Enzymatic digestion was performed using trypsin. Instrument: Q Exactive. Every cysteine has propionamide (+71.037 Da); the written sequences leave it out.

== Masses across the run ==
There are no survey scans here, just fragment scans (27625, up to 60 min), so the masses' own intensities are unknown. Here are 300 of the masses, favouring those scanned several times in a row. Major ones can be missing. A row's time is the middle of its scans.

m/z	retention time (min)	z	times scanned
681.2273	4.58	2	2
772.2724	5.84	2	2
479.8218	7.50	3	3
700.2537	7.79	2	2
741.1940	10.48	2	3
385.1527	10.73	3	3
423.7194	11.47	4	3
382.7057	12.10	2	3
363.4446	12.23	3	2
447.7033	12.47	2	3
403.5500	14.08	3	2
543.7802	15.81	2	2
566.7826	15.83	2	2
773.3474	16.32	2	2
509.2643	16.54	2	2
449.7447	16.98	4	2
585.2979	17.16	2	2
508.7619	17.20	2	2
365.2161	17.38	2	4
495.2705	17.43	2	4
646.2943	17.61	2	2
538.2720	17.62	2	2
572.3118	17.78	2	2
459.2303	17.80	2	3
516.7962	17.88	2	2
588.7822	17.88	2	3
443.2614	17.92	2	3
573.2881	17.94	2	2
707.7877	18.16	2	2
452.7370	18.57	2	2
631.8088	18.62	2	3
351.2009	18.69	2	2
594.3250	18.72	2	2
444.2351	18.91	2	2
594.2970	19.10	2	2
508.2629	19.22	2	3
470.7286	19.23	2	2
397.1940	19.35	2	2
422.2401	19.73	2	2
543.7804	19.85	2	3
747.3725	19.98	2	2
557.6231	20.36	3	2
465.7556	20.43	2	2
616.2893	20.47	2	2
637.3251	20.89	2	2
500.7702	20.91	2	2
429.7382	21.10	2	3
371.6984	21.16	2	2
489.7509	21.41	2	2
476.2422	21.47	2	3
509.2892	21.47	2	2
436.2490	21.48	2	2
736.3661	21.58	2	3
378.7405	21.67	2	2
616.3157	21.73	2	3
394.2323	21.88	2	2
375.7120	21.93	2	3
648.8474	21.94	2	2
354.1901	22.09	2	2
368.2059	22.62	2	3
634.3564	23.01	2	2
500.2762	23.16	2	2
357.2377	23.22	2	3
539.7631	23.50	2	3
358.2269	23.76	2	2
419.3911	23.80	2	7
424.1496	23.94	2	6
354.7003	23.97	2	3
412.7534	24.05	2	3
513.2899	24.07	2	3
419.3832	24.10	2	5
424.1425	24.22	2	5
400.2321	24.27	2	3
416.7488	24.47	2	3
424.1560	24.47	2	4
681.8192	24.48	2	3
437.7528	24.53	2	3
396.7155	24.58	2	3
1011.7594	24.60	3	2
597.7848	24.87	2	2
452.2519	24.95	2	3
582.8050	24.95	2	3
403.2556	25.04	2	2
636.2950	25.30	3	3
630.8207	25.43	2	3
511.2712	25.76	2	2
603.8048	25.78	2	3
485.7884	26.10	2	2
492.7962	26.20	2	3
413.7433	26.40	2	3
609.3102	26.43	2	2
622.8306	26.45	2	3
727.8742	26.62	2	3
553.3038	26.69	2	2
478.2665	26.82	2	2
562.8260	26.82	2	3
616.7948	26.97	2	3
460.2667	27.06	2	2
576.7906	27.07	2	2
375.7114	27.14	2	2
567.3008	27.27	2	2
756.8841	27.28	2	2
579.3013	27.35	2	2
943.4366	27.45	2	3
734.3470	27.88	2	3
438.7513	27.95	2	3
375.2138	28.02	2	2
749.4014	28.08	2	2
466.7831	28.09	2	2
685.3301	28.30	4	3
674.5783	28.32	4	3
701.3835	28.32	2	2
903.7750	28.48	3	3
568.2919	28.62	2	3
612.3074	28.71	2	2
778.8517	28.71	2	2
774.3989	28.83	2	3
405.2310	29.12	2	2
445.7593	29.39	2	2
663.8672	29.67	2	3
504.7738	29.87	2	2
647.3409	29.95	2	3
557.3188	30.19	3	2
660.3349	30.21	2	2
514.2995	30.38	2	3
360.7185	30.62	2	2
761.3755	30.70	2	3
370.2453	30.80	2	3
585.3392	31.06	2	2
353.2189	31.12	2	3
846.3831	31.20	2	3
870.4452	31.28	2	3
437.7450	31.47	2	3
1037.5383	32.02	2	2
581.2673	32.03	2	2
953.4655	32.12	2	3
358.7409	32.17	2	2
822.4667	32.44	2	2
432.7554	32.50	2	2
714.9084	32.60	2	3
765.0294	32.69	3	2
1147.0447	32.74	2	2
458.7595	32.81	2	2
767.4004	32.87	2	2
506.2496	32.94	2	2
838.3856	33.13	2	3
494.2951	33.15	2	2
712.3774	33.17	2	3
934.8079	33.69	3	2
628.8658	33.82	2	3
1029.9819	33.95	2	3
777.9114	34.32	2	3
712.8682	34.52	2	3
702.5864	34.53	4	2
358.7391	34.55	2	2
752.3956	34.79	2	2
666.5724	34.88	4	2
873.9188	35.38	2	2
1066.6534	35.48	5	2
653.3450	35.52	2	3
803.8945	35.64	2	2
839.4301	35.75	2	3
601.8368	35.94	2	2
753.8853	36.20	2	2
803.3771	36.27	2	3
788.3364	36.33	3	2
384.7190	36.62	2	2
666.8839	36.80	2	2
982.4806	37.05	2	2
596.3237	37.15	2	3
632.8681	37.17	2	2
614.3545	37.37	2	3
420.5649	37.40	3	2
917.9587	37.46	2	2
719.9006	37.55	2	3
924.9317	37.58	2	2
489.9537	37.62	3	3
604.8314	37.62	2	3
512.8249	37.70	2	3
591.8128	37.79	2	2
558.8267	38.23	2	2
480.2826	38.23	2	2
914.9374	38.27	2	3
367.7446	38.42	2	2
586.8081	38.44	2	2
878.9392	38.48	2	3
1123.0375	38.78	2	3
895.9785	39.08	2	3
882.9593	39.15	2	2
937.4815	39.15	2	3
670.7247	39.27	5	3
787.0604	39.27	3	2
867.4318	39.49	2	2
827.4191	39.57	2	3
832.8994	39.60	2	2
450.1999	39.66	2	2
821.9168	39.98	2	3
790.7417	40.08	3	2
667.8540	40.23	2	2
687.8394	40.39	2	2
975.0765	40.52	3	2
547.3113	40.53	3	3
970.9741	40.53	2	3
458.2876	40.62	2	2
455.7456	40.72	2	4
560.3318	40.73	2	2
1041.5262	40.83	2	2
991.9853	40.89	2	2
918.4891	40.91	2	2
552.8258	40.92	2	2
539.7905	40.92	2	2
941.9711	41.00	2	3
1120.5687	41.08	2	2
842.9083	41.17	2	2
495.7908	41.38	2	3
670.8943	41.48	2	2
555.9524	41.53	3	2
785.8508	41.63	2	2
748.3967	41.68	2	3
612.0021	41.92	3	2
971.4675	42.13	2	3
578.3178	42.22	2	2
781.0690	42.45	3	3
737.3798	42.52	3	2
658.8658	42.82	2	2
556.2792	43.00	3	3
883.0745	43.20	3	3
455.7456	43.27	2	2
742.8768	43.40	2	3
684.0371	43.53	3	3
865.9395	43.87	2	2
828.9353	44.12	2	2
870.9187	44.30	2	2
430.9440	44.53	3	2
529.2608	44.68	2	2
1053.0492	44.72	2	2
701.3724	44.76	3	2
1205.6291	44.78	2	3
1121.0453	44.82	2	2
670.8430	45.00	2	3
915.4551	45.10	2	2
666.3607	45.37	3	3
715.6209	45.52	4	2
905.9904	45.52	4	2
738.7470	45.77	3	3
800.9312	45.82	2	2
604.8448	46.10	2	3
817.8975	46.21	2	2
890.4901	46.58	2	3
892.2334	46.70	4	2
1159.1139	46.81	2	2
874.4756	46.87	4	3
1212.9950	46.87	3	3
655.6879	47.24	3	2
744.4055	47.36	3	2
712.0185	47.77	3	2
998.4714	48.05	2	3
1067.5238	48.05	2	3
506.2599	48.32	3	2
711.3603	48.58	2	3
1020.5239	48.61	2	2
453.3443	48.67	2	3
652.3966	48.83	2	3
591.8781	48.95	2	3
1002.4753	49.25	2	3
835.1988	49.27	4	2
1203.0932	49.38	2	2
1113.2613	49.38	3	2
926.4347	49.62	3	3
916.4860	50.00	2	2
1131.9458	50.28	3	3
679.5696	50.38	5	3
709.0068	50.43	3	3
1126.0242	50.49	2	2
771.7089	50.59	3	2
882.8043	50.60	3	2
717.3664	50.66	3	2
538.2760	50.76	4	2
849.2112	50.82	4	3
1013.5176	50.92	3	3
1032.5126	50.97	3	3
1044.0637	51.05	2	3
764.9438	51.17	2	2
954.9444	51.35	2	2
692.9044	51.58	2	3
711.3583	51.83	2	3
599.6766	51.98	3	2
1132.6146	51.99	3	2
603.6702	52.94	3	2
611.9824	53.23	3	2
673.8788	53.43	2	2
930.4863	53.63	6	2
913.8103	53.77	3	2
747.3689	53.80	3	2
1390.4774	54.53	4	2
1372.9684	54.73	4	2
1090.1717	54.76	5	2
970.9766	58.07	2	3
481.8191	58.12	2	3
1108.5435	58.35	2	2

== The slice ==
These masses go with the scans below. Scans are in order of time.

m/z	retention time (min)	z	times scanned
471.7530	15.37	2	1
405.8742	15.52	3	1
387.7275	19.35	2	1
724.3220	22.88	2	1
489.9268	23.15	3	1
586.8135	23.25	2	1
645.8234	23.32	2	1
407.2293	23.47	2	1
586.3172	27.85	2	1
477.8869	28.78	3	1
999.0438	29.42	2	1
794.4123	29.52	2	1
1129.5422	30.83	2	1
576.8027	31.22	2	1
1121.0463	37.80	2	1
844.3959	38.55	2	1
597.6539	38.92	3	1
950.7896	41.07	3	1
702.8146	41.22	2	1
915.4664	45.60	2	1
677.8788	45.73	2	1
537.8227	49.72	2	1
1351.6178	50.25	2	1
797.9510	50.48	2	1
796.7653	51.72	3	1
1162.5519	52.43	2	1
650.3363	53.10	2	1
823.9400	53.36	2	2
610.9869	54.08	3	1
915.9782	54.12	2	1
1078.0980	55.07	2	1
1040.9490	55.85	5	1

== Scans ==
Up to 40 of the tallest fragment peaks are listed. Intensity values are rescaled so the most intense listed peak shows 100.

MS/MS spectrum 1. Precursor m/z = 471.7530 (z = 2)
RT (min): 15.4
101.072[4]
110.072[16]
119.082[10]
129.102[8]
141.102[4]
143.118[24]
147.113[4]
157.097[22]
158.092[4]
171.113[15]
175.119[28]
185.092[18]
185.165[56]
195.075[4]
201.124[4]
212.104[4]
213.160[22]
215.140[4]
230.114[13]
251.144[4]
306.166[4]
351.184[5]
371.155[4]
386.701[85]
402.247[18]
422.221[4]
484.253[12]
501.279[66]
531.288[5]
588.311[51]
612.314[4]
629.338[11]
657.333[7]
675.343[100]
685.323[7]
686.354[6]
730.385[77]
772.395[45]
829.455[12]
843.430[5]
Best match: VAPSGEGAVR, 0.99
Fragment annotation:
y7: 675.343
y8²⁺: 386.701
y6: 588.311
y8: 772.395
y1: 175.119
a2: 143.118
PS-CO internal: 157.097
PS internal: 185.092
y4: 402.247
b2: 171.113
y7-H2O: 657.333
y5: 531.288
y9: 843.430
y1-NH3: 158.092
PSGE internal: 371.155
y9²⁺: 422.221

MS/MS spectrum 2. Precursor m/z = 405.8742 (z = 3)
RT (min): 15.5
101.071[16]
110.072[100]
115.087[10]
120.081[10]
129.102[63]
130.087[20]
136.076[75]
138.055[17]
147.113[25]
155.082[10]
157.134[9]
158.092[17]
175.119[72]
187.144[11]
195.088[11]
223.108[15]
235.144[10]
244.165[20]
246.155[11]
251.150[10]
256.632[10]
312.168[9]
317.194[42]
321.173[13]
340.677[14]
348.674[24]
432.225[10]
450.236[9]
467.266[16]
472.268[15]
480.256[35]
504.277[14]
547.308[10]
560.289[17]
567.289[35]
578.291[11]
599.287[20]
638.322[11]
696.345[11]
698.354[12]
Best match: KYASQASYAAR, 0.90
Fragment annotation:
Imm-Y: 136.076
y1: 175.119
y3: 317.194
y4: 480.256
y5: 567.289
b5-H2O: 560.289
y1-NH3: 158.092
Imm-Q: 101.071
b5: 578.291
y6: 638.322
y2: 246.155
b4-H2O: 432.225
b4: 450.236

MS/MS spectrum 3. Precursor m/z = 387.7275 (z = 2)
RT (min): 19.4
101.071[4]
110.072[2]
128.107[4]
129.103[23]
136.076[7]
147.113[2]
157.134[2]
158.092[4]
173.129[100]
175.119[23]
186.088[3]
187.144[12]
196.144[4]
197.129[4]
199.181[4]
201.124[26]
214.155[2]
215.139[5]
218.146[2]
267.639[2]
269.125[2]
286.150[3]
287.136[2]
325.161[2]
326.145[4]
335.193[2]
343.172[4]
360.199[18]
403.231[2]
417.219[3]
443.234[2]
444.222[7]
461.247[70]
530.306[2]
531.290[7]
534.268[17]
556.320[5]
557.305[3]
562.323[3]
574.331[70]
Best match: SLITGQR, 0.98
Fragment annotation:
a2: 173.129
y4: 461.247
y5: 574.331
b2: 201.124
y1: 175.119
y3: 360.199
IT-CO internal: 187.144
y4-NH3: 444.222
y5-H2O: 556.320
IT internal: 215.139
y1-NH3: 158.092
IT-H2O internal: 197.129
y3-NH3: 343.172
Imm-Q: 101.071
y5-NH3: 557.305
y2-NH3: 286.150
GQ internal: 186.088
y4-H2O: 443.234
TGQ-H2O internal: 269.125
TGQ internal: 287.136

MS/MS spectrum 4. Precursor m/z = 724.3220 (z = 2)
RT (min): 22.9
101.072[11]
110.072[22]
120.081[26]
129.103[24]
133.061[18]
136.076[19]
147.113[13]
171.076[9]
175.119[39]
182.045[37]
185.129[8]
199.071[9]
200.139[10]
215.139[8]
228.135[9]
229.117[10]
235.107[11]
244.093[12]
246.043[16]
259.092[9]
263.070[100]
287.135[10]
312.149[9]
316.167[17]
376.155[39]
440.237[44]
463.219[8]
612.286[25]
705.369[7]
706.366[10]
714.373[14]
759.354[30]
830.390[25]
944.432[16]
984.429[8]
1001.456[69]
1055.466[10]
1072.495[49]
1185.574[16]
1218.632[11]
Best match: DM(+15.99)LAGNAFGDAGHR, 0.99
Fragment annotation:
b2: 263.070
y10: 1001.456
y11: 1072.495
y4: 440.237
b3: 376.155
y1: 175.119
y7: 759.354
Imm-F: 120.081
y8: 830.390
y6: 612.286
Imm-H: 110.072
y12: 1185.574
y9: 944.432
GDA internal: 244.093
y11-NH3: 1055.466
b2-CH4SO: 199.071
LA internal: 185.129
y10-NH3: 984.429

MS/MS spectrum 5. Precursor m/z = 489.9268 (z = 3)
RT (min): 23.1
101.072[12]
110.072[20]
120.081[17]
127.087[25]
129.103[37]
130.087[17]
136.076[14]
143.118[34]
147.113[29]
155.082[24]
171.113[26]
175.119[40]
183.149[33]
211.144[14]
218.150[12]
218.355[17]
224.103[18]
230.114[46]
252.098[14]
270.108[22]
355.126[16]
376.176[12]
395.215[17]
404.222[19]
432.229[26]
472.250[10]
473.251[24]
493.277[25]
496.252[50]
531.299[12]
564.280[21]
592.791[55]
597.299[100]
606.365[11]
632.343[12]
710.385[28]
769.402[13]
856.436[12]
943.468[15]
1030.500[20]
Best match: IGIGPSSSHTVGPMK, 0.99
Fragment annotation:
y12²⁺: 592.791
y1-H2O: 129.103
a2: 143.118
y1: 147.113
y4: 432.229
b2: 171.113
y11²⁺: 564.280
y10: 1030.500
Imm-H: 110.072
y1-NH3: 130.087
y9: 943.468
y7: 769.402
y5: 531.299
y6: 632.343
y8: 856.436

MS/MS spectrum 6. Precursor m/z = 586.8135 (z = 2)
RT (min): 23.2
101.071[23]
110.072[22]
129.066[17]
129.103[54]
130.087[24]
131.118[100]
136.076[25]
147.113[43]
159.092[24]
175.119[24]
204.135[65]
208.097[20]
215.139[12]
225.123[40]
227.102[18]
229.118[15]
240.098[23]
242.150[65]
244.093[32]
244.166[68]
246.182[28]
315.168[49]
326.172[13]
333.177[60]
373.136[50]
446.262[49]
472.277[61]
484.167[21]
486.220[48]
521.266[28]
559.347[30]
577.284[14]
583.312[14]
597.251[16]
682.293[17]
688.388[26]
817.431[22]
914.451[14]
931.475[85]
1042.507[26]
Best match: LQNEELIEGK, 0.99
Fragment annotation:
y8: 931.475
y2: 204.135
b2: 242.150
y3: 333.177
y1-H2O: 129.103
NEE internal: 373.136
y4: 446.262
y3-H2O: 315.168
NEEL internal: 486.220
y1: 147.113
b2-NH3: 225.123
NE internal: 244.093
y5: 559.347
y9-H2O²⁺: 521.266
y6: 688.388
y9-NH3: 1042.507
y1-NH3: 130.087
Imm-Q: 101.071
y7: 817.431
b5-NH3: 597.251
y8-NH3: 914.451

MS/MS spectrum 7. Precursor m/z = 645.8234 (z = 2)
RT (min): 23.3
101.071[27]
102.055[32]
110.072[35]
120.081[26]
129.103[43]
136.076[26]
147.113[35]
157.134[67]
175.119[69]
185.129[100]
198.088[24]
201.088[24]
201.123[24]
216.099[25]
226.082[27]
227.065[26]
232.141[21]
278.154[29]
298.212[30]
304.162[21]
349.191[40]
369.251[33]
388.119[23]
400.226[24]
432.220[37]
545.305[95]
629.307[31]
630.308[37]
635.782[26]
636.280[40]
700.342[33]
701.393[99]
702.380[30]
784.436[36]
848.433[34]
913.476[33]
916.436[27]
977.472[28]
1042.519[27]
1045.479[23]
Best match: LAEEM(+15.99)GVLQER, 0.99
Fragment annotation:
b2: 185.129
y6: 701.393
y4: 545.305
y1: 175.119
a2: 157.134
y3: 432.220
y7-CH4SO: 784.436
y7: 848.433
y8-CH4SO: 913.476
Imm-E: 102.055
y8: 977.472
Imm-Q: 101.071
y9-CH4SO: 1042.519
y2: 304.162

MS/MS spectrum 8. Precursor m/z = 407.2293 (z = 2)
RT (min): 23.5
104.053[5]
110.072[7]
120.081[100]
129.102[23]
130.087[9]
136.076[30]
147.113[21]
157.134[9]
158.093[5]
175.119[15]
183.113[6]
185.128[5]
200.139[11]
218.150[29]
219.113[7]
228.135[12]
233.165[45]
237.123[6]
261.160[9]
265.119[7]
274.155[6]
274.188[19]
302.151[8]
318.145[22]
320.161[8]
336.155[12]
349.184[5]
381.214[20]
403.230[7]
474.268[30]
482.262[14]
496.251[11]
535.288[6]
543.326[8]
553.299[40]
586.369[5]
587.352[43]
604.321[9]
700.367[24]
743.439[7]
Best match: LFATYAK, 0.99
Fragment annotation:
Imm-F: 120.081
a2: 233.165
y5: 553.299
Imm-Y: 136.076
y2: 218.150
y6: 700.367
y1-H2O: 129.102
ATY-H2O internal: 318.145
y1: 147.113
y3: 381.214
y4: 482.262
ATY internal: 336.155
y2-H2O: 200.139
b2: 261.160
y1-NH3: 130.087
FAT internal: 320.161
FAT-H2O internal: 302.151
FA internal: 219.113
TY internal: 265.119
TY-CO internal: 237.123
y5-H2O: 535.288
Probably mixed in: AGVLAEVR [z=2] - y1 175.119, b3 228.135, y2 274.188, y3 403.230, y4 474.268, y5 587.352, y7 743.439

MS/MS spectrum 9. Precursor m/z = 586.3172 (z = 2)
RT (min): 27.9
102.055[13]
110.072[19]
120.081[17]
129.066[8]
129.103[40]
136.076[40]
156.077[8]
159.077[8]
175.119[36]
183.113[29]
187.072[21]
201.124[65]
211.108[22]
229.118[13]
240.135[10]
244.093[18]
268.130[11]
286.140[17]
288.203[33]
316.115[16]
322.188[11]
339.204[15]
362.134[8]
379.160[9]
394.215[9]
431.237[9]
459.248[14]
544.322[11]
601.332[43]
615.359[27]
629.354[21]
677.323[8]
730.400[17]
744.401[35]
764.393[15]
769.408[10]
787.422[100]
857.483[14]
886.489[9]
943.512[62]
Best match: EVGVGTGLHFR, 0.99
Fragment annotation:
y7: 787.422
a2: 201.124
y9: 943.512
y1: 175.119
b2-H2O: 211.108
y5: 629.354
Imm-H: 110.072
b3: 286.140
y6: 730.400
Imm-F: 120.081
y3: 459.248
a1: 102.055
b2: 229.118
b3-H2O: 268.130
y2: 322.188
y7-H2O: 769.408
y7²⁺: 394.215
y8: 886.489
GT internal: 159.077

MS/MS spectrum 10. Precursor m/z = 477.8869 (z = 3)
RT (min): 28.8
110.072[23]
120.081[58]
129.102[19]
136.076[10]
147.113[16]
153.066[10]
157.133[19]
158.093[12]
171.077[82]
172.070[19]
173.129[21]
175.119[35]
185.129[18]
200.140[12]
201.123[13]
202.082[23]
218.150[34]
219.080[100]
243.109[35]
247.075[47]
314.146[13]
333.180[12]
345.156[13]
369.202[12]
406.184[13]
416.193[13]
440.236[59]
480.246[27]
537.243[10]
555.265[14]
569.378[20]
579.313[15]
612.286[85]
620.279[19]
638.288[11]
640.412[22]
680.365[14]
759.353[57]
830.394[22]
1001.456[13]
Relative to scan 4, the neutral mass is about 15.99 Da lighter. Shared peaks include that scan's y1, y4, y6, y7, y8 and y10. Shifted by that mass: scan 4's b2 to 247.075.
Best match: DMLAGNAFGDAGHR, 0.99
Fragment annotation:
a2: 219.080
y6: 612.286
y4: 440.236
Imm-F: 120.081
y7: 759.353
b2: 247.075
y1: 175.119
AGN internal: 243.109
Imm-H: 110.072
y8: 830.394
LA-CO internal: 157.133
GN internal: 172.070
LA internal: 185.129
y5: 555.265
AGNA internal: 314.146
y10: 1001.456
y1-NH3: 158.093
y3: 369.202

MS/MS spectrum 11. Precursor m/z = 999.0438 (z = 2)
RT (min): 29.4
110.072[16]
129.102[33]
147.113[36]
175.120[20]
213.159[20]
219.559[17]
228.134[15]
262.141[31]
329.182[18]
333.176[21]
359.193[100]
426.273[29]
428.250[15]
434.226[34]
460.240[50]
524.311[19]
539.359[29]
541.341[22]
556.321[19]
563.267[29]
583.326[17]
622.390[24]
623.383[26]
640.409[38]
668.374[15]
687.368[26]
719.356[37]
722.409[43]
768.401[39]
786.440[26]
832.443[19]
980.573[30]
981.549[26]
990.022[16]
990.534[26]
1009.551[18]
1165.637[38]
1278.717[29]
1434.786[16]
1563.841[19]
Best match: TVAQRPDQIGVIGVETADK, 0.99
Fragment annotation:
b7: 768.401
b11: 1165.637
y7: 719.356
y1: 147.113
y4: 434.226
y1-H2O: 129.102
y2: 262.141
b12: 1278.717
y5: 563.267
parent-NH3²⁺: 990.534
a9: 981.549
y3: 333.176
VI internal: 213.159
b5: 556.321
y8: 832.443
b15: 1563.841
b9: 1009.551
b11²⁺: 583.326
parent-H2O²⁺: 990.022
b13²⁺: 668.374

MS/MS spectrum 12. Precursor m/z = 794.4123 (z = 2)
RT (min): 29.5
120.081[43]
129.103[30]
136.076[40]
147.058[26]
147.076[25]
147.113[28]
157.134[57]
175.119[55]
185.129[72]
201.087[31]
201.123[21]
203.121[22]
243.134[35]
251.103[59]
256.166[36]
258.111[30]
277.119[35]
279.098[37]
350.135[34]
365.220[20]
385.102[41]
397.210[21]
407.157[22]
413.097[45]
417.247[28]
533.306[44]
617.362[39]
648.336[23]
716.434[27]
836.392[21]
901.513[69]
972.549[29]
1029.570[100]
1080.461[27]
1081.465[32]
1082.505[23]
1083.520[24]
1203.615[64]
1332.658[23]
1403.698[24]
Best match: AIAECGAGQVTVLER, 0.99
Fragment annotation:
y10: 1029.570
b2: 185.129
y8: 901.513
y11: 1203.615
a2: 157.134
y1: 175.119
y5: 617.362
b3: 256.166
LE internal: 243.134
AE internal: 201.087
y9: 972.549
y3: 417.247
y6: 716.434
y13: 1403.698
y12: 1332.658
VT internal: 201.123

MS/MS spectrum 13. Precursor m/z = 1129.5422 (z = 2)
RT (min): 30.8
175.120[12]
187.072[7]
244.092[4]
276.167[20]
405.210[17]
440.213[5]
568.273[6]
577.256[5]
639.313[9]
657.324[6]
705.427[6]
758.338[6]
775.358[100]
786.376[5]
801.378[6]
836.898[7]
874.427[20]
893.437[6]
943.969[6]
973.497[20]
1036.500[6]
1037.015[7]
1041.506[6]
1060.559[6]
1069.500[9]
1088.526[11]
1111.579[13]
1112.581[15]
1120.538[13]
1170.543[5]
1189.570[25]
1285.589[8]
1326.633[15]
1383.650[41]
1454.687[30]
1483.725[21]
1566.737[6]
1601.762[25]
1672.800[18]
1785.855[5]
Best match: GEGQTLAFAGHTDVVPTGDETR, 0.99
Fragment annotation:
y7: 775.358
y13: 1383.650
y14: 1454.687
y11: 1189.570
y15: 1601.762
b15: 1483.725
y9: 973.497
y8: 874.427
y2: 276.167
y16: 1672.800
y3: 405.210
y12: 1326.633
parent-H2O²⁺: 1120.538
y1: 175.120
y10: 1088.526
b7-H2O: 639.313
b11: 1069.500
b13: 1285.589
b2: 187.072
y16²⁺: 836.898
y15²⁺: 801.378
b6-H2O: 568.273
y17²⁺: 893.437
b7: 657.324
a11: 1041.506
y18²⁺: 943.969
y7-NH3: 758.338
y20²⁺: 1036.500
y17: 1785.855
b8-H2O: 786.376
y5: 577.256
b12: 1170.543
b3: 244.092

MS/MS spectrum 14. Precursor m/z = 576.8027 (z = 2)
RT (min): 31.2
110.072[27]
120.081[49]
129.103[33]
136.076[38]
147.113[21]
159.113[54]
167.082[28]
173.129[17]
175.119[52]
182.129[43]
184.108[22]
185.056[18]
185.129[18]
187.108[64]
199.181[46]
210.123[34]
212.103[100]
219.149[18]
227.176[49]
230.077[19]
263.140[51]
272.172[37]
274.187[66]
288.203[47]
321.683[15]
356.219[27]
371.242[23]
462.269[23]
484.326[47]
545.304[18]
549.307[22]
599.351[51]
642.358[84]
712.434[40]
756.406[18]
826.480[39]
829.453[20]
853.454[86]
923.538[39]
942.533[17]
Best match: DNPNLDIVPR, 0.99
Fragment annotation:
y1: 175.119
y5: 599.351
y4: 484.326
y6: 712.434
y7: 826.480
y8: 923.538
y2: 272.172
y8²⁺: 462.269
y3: 371.242
b2: 230.077

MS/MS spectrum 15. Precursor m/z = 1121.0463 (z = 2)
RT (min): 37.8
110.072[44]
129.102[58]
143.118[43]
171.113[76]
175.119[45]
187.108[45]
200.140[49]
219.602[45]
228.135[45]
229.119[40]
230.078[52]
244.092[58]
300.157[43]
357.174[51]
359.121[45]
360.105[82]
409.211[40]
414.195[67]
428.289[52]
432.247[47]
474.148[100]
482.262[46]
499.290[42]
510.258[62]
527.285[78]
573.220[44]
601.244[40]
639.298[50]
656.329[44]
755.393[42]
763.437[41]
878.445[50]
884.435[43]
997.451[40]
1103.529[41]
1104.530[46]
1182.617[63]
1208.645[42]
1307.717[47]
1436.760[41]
Best match: GLENIEVEKPVVEVNDEDVD, 0.99
Fragment annotation:
NDED internal: 474.148
DED internal: 360.105
b5: 527.285
b2: 171.113
b4: 414.195
b5-NH3: 510.258
LEN internal: 357.174
b6-NH3: 639.298
b12: 1307.717
NDE internal: 359.121
b6: 656.329
a2: 143.118
b8: 884.435
b3: 300.157
a5: 499.290
b7: 755.393
b11: 1208.645
b13: 1436.760

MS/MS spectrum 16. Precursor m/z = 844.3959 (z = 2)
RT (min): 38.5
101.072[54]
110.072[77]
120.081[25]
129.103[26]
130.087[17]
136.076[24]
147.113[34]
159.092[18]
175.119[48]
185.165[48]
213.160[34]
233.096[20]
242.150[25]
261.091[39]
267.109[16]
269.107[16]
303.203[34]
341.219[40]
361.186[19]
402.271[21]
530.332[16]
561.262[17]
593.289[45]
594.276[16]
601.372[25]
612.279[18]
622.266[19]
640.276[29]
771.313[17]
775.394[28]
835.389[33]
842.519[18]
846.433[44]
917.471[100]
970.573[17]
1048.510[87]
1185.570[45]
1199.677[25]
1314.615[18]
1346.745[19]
Best match: EMLEHMAATLAEGER, 0.99
Fragment annotation:
y9: 917.471
y10: 1048.510
Imm-H: 110.072
y1: 175.119
y11²⁺: 593.289
y11: 1185.570
y8: 846.433
b2: 261.091
parent-H2O²⁺: 835.389
b5: 640.276
y7: 775.394
a2: 233.096
y3: 361.186
b5-H2O: 622.266
a5: 612.279
y12: 1314.615
b6: 771.313
y5: 561.262
EH internal: 267.109
HM internal: 269.107

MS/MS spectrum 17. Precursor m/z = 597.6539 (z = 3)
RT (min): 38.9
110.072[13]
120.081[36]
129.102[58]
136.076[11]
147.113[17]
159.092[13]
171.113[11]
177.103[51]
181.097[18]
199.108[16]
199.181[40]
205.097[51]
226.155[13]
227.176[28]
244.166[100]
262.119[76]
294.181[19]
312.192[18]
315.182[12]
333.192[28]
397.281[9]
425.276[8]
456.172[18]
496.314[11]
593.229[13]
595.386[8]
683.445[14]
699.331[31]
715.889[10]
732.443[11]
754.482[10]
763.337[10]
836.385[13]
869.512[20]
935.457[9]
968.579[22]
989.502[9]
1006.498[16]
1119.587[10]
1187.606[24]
Best match: GFGVPTLIAVHPENDPK, 0.99
Fragment annotation:
y2: 244.166
b3: 262.119
y1-H2O: 129.102
a2: 177.103
b2: 205.097
Imm-F: 120.081
y6: 699.331
PTL-H2O internal: 294.181
PEND internal: 456.172
PT-H2O internal: 181.097
PTL internal: 312.192
y1: 147.113
PT internal: 199.108
y9: 1006.498
Imm-H: 110.072
y7: 836.385
y2-H2O: 226.155
AV internal: 171.113
PTLIA internal: 496.314
y13²⁺: 715.889
y10: 1119.587
y8: 935.457
LIAV internal: 397.281
PTLIAV internal: 595.386
PTLI internal: 425.276
Probably mixed in: LLVDAPQLVVK [z=2] - b2 227.176, y6 683.445, y7 754.482, y8 869.512, y9 968.579

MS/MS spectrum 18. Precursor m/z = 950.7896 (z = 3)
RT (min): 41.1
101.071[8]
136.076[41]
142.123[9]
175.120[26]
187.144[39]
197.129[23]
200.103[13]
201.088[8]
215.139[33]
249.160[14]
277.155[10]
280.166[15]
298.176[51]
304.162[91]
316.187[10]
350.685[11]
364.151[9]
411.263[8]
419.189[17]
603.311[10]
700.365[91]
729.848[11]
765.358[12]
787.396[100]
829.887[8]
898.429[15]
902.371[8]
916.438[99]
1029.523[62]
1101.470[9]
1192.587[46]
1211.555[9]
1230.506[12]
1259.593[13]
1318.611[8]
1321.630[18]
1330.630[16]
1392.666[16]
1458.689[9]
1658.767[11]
Best match: ITTLSDSGEHFAAQAEYLESPAIDER, 0.99
Fragment annotation:
y7: 787.396
y8: 916.438
y6: 700.365
y2: 304.162
y9: 1029.523
b3-H2O: 298.176
y10: 1192.587
Imm-Y: 136.076
a2: 187.144
b2: 215.139
y1: 175.120
b2-H2O: 197.129
y11: 1321.630
y3: 419.189
y12: 1392.666
b13: 1330.630
y8-H2O: 898.429
YL-CO internal: 249.160
b12: 1259.593
AQ internal: 200.103
y6²⁺: 350.685
b14²⁺: 729.848
b16: 1658.767
YL internal: 277.155
b3: 316.187
y5: 603.311
y22²⁺: 1211.555
b14: 1458.689
AEY internal: 364.151
AE internal: 201.088
Imm-Q: 101.071
b4-H2O: 411.263
y24²⁺: 1318.611
b16²⁺: 829.887

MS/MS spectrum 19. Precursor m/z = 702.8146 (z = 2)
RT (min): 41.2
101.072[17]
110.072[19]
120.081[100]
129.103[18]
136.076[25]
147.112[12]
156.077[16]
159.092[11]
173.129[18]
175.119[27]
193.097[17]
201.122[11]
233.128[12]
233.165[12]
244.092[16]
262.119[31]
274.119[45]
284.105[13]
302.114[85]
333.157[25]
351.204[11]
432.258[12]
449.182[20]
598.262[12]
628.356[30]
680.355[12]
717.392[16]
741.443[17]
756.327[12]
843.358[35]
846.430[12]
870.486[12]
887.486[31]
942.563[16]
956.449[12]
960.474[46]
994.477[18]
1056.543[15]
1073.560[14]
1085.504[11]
Best match: DWFLSSAADQQH, 0.99
Fragment annotation:
Imm-F: 120.081
b2: 302.114
a2: 274.119
y8: 843.358
b3: 449.182
Imm-H: 110.072
LS-CO internal: 173.129
Imm-Q: 101.072
y1: 156.077
DQ internal: 244.092
b2-H2O: 284.105
y7: 756.327
y9: 956.449
y5: 598.262
Imm-W: 159.092
y10-H2O: 1085.504
LS internal: 201.122

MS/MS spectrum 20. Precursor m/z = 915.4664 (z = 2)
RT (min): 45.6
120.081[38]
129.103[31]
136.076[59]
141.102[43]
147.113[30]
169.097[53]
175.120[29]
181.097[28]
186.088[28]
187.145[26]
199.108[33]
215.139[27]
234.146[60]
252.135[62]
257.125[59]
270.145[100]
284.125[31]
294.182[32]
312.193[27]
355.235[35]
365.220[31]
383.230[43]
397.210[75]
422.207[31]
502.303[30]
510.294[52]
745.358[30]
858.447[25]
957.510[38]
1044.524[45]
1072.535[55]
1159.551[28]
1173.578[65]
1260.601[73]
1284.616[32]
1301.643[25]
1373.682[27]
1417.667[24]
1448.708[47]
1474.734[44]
Best match: QGAVTITDWLNAQEQR, 0.99
Fragment annotation:
y10: 1260.601
b3: 257.125
y8: 1044.524
y12: 1474.734
y6: 745.358
y1: 175.120
b2: 186.088
y9: 1159.551
y11: 1373.682
y7: 858.447

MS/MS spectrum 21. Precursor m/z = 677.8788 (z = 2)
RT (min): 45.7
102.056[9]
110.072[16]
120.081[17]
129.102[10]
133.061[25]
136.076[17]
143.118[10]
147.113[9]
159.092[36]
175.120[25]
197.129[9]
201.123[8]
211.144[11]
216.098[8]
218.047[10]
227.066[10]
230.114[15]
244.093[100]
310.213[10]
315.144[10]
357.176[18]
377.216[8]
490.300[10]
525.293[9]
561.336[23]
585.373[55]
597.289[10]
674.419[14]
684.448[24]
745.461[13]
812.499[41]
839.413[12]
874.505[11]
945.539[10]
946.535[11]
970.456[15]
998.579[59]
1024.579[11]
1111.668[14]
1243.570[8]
Best match: DQIWQVPLTVR, 0.99
Fragment annotation:
b2: 244.093
y8: 998.579
y5: 585.373
y7: 812.499
Imm-W: 159.092
y1: 175.120
y6: 684.448
b3: 357.176
y9: 1111.668
PL internal: 211.144
VPL internal: 310.213
b2-NH3: 227.066
WQ internal: 315.144
VP internal: 197.129
a2: 216.098
Probably mixed in: ISWMEIYTGEK [z=2] - y1 147.113, b2 201.123, y5 597.289, y7 839.413, y8 970.456, y10 1243.570

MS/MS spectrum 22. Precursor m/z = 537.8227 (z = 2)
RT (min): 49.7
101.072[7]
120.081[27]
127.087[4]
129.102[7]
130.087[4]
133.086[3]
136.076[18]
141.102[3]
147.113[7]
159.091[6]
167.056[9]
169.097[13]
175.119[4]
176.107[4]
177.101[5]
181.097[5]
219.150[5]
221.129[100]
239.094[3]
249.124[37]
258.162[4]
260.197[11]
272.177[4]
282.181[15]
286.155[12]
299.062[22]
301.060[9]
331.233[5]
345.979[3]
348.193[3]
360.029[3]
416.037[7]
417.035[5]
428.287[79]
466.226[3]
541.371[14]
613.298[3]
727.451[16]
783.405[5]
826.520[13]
Best match: TFVWIPALK, 0.99
Fragment annotation:
a2: 221.129
y4: 428.287
b2: 249.124
Imm-F: 120.081
y6: 727.451
IPA internal: 282.181
y5: 541.371
PA internal: 169.097
y7: 826.520
VW internal: 286.155
y2: 260.197
y1: 147.113
y1-H2O: 129.102
Imm-W: 159.091
y3: 331.233
VW-CO internal: 258.162
y1-NH3: 130.087
b3: 348.193
PA-CO internal: 141.102

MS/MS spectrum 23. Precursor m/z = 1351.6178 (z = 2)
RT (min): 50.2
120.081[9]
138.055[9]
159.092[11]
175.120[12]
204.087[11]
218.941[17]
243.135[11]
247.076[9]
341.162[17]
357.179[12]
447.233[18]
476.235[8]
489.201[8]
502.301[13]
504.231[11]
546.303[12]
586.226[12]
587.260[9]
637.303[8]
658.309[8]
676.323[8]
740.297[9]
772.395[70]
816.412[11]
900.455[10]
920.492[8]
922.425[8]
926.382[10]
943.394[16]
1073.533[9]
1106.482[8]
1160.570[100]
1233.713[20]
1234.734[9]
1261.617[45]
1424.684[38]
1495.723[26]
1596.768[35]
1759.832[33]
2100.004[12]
Best match: N(+0.98)MLENPGWYTAYTPYQPEVSQGR, 0.95
Fragment annotation:
y10: 1160.570
y7: 772.395
y11: 1261.617
y12: 1424.684
y14: 1596.768
y15: 1759.832
y13: 1495.723
y4: 447.233
PGW internal: 341.162
b8: 943.394
y1: 175.120
LEN internal: 357.179
y5: 546.303
b5-NH3: 586.226
y18: 2100.004
Imm-W: 159.092
LE internal: 243.135
b8-NH3: 926.382
y8: 900.455
b2: 247.076
b7-NH3: 740.297
b4: 489.201
y6-NH3: 658.309

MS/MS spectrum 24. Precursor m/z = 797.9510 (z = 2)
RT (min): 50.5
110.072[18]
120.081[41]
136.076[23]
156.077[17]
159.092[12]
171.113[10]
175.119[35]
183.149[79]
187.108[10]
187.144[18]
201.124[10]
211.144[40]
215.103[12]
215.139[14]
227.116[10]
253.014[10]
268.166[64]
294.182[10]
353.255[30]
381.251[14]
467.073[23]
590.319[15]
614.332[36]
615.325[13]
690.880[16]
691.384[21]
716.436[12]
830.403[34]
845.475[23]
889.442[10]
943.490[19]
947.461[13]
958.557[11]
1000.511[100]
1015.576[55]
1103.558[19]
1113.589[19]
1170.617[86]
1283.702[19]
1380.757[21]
Best match: LTPLGIGITDYYIR, 0.99
Fragment annotation:
y8: 1000.511
y10: 1170.617
PL-CO internal: 183.149
PLG internal: 268.166
PL internal: 211.144
y4: 614.332
y1: 175.119
y6: 830.403
Imm-Y: 136.076
y12: 1380.757
y12²⁺ M+1: 691.384
y11: 1283.702
y7: 943.490
y9: 1113.589
a2: 187.144
y12²⁺: 690.880
PLGI internal: 381.251
b2: 215.139
LG internal: 171.113
b3-H2O: 294.182

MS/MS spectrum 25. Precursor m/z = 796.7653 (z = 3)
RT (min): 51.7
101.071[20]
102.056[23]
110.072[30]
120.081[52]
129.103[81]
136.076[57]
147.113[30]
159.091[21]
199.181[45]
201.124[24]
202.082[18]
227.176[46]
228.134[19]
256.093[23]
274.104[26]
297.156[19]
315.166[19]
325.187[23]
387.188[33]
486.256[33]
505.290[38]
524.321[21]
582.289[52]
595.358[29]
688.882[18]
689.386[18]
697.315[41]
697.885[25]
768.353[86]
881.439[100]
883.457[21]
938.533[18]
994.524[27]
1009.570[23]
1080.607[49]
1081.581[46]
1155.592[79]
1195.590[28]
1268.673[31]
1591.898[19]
Best match: GSELVKPVQAALNSLIADGSYQK, 0.99
Fragment annotation:
y8: 881.439
y7: 768.353
y1-H2O: 129.103
Imm-Y: 136.076
y5: 582.289
b11: 1080.607
LI internal: 227.176
LI-CO internal: 199.181
y6: 697.315
b10²⁺: 505.290
b4: 387.188
b5: 486.256
y1: 147.113
y11: 1195.590
y9: 994.524
b3: 274.104
b14²⁺: 697.885
SL internal: 201.124
b3-H2O: 256.093
Imm-E: 102.056
b10: 1009.570
PVQ internal: 325.187
Imm-Q: 101.071
LNS internal: 315.166
LNS-H2O internal: 297.156
VQ internal: 228.134
b14-H2O²⁺ M+1: 689.386
b9: 938.533
b14-H2O²⁺: 688.882
NS internal: 202.082

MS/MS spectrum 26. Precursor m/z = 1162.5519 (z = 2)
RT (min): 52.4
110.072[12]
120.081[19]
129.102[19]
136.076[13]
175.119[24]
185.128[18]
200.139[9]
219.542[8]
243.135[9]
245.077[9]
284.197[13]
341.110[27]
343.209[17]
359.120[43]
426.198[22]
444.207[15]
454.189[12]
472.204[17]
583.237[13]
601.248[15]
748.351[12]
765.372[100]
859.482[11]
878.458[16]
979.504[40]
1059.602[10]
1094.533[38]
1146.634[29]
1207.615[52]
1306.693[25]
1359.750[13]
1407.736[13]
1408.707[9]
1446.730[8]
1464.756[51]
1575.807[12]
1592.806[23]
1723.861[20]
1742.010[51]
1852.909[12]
Best match: EDNIEMQGTVLDTLPNTMFR, 0.99
Fragment annotation:
y6: 765.372
y10: 1207.615
y13: 1464.756
b3: 359.120
y8: 979.504
y9: 1094.533
b3-H2O: 341.110
y11: 1306.693
y1: 175.119
y14: 1592.806
y15: 1723.861
Imm-F: 120.081
b4: 472.204
y7: 878.458
a4: 444.207
b5: 601.248
y12: 1407.736
b5-H2O: 583.237
y16: 1852.909
y6-NH3: 748.351
b4-H2O: 454.189
IE internal: 243.135
b2: 245.077
y13-H2O: 1446.730

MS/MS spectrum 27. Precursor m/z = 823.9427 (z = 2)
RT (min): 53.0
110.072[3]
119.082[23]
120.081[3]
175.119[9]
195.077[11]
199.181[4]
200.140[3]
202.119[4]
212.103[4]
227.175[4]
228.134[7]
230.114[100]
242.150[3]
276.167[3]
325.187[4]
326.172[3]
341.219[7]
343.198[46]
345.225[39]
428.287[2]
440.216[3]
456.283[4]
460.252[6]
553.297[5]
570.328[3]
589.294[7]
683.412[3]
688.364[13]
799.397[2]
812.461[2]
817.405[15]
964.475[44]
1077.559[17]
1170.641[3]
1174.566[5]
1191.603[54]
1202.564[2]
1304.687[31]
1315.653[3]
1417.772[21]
Best match: TQLINLFEVEDGIR, 0.99
Fragment annotation:
b2: 230.114
y10: 1191.603
b3: 343.198
y8: 964.475
y3: 345.225
y11: 1304.687
y12: 1417.772
y9: 1077.559
y7: 817.405
y6: 688.364
y1: 175.119
LIN internal: 341.219
IN internal: 228.134
y5: 589.294
y4: 460.252
b5-NH3: 553.297
y10-NH3: 1174.566
b2-H2O: 212.103
LI-CO internal: 199.181
b4: 456.283
b3-H2O: 325.187
LI internal: 227.175
a2: 202.119
b5: 570.328
QL internal: 242.150
b3-NH3: 326.172
b6: 683.412
Imm-F: 120.081
IN-CO internal: 200.140
a4: 428.287
y7-H2O: 799.397
b7-H2O: 812.461

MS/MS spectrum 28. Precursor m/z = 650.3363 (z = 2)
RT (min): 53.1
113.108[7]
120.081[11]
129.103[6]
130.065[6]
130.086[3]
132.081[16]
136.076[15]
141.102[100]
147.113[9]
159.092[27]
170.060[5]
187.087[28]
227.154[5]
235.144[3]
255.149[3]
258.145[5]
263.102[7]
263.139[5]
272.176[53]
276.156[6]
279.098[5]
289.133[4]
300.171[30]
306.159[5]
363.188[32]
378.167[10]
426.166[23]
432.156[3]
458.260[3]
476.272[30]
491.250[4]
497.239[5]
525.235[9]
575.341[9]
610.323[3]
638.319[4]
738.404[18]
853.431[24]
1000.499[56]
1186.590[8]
Best match: LWFDYVLSEK, 0.99
Fragment annotation:
y8: 1000.499
a2: 272.176
y3: 363.188
b2: 300.171
y4: 476.272
Imm-W: 159.092
y7: 853.431
FDY internal: 426.166
y6: 738.404
Imm-Y: 136.076
Imm-F: 120.081
DYV internal: 378.167
y5: 575.341
FDYV internal: 525.235
y1: 147.113
y9: 1186.590
FD internal: 263.102
y1-H2O: 129.103
y2: 276.156
y2-H2O: 258.145
DY internal: 279.098
YV internal: 263.139
DYVL internal: 491.250
y4-H2O: 458.260
y1-NH3: 130.086
YV-CO internal: 235.144

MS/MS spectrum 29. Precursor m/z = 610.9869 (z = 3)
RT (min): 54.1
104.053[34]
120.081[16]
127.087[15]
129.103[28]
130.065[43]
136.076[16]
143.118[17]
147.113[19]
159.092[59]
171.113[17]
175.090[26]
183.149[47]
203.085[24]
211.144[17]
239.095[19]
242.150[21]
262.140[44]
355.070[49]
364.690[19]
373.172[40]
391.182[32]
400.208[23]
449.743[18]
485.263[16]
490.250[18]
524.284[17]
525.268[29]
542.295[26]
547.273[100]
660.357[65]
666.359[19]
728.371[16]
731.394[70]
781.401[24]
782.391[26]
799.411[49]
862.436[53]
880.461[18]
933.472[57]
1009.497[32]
Best match: QLTQAWAVAMALGVEDK, 0.99
Fragment annotation:
y5: 547.273
y7: 731.394
y6: 660.357
Imm-W: 159.092
y9: 933.472
y8: 862.436
b7: 799.411
y2: 262.140
y3-H2O: 373.172
Imm-M: 104.053
y3: 391.182
b5-NH3: 525.268
y1-H2O: 129.103
b5: 542.295
AM-CO internal: 175.090
b7-NH3: 782.391
b7-H2O: 781.401
AM internal: 203.085
b2: 242.150
y1: 147.113
b8-H2O: 880.461
y4: 490.250
b5-H2O: 524.284
AV-CO internal: 143.118
AV internal: 171.113
b6: 728.371

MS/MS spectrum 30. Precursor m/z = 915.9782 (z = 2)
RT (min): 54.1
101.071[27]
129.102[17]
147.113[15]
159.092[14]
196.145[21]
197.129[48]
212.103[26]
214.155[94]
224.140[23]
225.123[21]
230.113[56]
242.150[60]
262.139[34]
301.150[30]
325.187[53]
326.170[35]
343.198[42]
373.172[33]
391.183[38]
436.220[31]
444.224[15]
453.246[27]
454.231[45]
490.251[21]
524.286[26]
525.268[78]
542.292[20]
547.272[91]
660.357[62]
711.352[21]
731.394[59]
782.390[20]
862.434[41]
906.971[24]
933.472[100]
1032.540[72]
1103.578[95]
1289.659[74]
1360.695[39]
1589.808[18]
Same neutral mass as scan 29, at another charge and at about the same time. The peaks in common include scan 29's y2, y3, y4, y5, y6, y7, y8 and y9.
Best match: QLTQAWAVAMALGVEDK, 0.99
Fragment annotation:
y9: 933.472
y11: 1103.578
a2: 214.155
y5: 547.272
b5-NH3: 525.268
y12: 1289.659
y10: 1032.540
y6: 660.357
b2: 242.150
y7: 731.394
TQ internal: 230.113
b3-H2O: 325.187
b4-NH3: 454.231
b3: 343.198
y8: 862.434
y13: 1360.695
y3: 391.183
b3-NH3: 326.170
y2: 262.139
y3-H2O: 373.172
TQA internal: 301.150
b4-H2O: 453.246
a1: 101.071
TQ-H2O internal: 212.103
b5-H2O: 524.286
parent-H2O²⁺: 906.971
b2-H2O: 224.140
y4: 490.251
b6-NH3: 711.352
b2-NH3: 225.123
b5: 542.292
b7-NH3: 782.390
y15: 1589.808
y1-H2O: 129.102
y1: 147.113
Imm-W: 159.092

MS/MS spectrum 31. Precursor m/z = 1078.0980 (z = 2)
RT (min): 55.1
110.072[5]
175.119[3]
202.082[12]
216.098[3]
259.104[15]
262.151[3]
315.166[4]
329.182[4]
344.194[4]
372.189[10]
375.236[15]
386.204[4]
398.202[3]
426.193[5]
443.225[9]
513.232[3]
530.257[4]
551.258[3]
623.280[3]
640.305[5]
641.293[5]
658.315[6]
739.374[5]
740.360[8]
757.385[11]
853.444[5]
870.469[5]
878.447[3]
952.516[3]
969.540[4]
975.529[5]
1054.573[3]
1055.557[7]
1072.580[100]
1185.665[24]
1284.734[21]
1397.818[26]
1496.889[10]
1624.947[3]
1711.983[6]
Best match: NSGLASQVIVLPPFQIDLSR as its M+1 isotope, 0.99
Fragment annotation:
y9: 1072.580
y12: 1397.818
y10: 1185.665
y11: 1284.734
y3: 375.236
b3: 259.104
b2: 202.082
b8: 757.385
y13: 1496.889
b4: 372.189
b5: 443.225
b8-NH3: 740.360
y9-NH3: 1055.557
y15: 1711.983
b7: 658.315
b9: 870.469
b9-NH3: 853.444
b7-NH3: 641.293
b7-H2O: 640.305
b8-H2O: 739.374
y8: 975.529
ASQV internal: 386.204
b10: 969.540
SQV internal: 315.166
a4: 344.194
b6: 530.257
SGLA internal: 329.182
y9-H2O: 1054.573
SQ internal: 216.098
y1: 175.119
b10-NH3: 952.516
y2: 262.151
y14: 1624.947
b6-NH3: 513.232

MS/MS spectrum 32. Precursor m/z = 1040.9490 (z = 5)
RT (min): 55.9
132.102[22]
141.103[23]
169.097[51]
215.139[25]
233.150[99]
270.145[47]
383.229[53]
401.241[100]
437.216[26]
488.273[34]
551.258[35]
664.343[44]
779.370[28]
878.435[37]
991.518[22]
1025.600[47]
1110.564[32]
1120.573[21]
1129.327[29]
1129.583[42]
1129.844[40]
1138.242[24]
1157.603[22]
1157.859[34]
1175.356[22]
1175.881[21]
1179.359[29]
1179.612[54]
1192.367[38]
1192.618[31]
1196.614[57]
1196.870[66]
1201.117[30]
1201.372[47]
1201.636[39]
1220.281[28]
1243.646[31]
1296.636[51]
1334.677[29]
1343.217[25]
Best match: no confident match

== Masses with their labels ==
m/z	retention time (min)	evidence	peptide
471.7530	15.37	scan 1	VAPSGEGAVR
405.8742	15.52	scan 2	KYASQASYAAR
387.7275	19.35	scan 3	SLITGQR
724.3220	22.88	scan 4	DM(+15.99)LAGNAFGDAGHR
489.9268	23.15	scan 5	IGIGPSSSHTVGPMK
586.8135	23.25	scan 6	LQNEELIEGK
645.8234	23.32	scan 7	LAEEM(+15.99)GVLQER
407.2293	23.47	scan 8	LFATYAK
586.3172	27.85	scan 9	EVGVGTGLHFR
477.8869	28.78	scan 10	DMLAGNAFGDAGHR
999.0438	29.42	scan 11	TVAQRPDQIGVIGVETADK
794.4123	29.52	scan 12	AIAECGAGQVTVLER
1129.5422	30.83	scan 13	GEGQTLAFAGHTDVVPTGDETR
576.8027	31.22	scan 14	DNPNLDIVPR
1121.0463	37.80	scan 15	GLENIEVEKPVVEVNDEDVD
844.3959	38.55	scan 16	EMLEHMAATLAEGER
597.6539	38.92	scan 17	GFGVPTLIAVHPENDPK
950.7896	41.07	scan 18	ITTLSDSGEHFAAQAEYLESPAIDER
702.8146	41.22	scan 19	DWFLSSAADQQH
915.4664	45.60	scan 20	QGAVTITDWLNAQEQR
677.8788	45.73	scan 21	DQIWQVPLTVR
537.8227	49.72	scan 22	TFVWIPALK
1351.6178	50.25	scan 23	N(+0.98)MLENPGWYTAYTPYQPEVSQGR
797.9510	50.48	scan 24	LTPLGIGITDYYIR
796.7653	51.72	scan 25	GSELVKPVQAALNSLIADGSYQK
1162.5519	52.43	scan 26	EDNIEMQGTVLDTLPNTMFR
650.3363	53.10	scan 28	LWFDYVLSEK
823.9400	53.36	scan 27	TQLINLFEVEDGIR
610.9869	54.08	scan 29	QLTQAWAVAMALGVEDK
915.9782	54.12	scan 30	QLTQAWAVAMALGVEDK
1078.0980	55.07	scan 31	NSGLASQVIVLPPFQIDLSR as its M+1 isotope
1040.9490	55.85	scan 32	unknown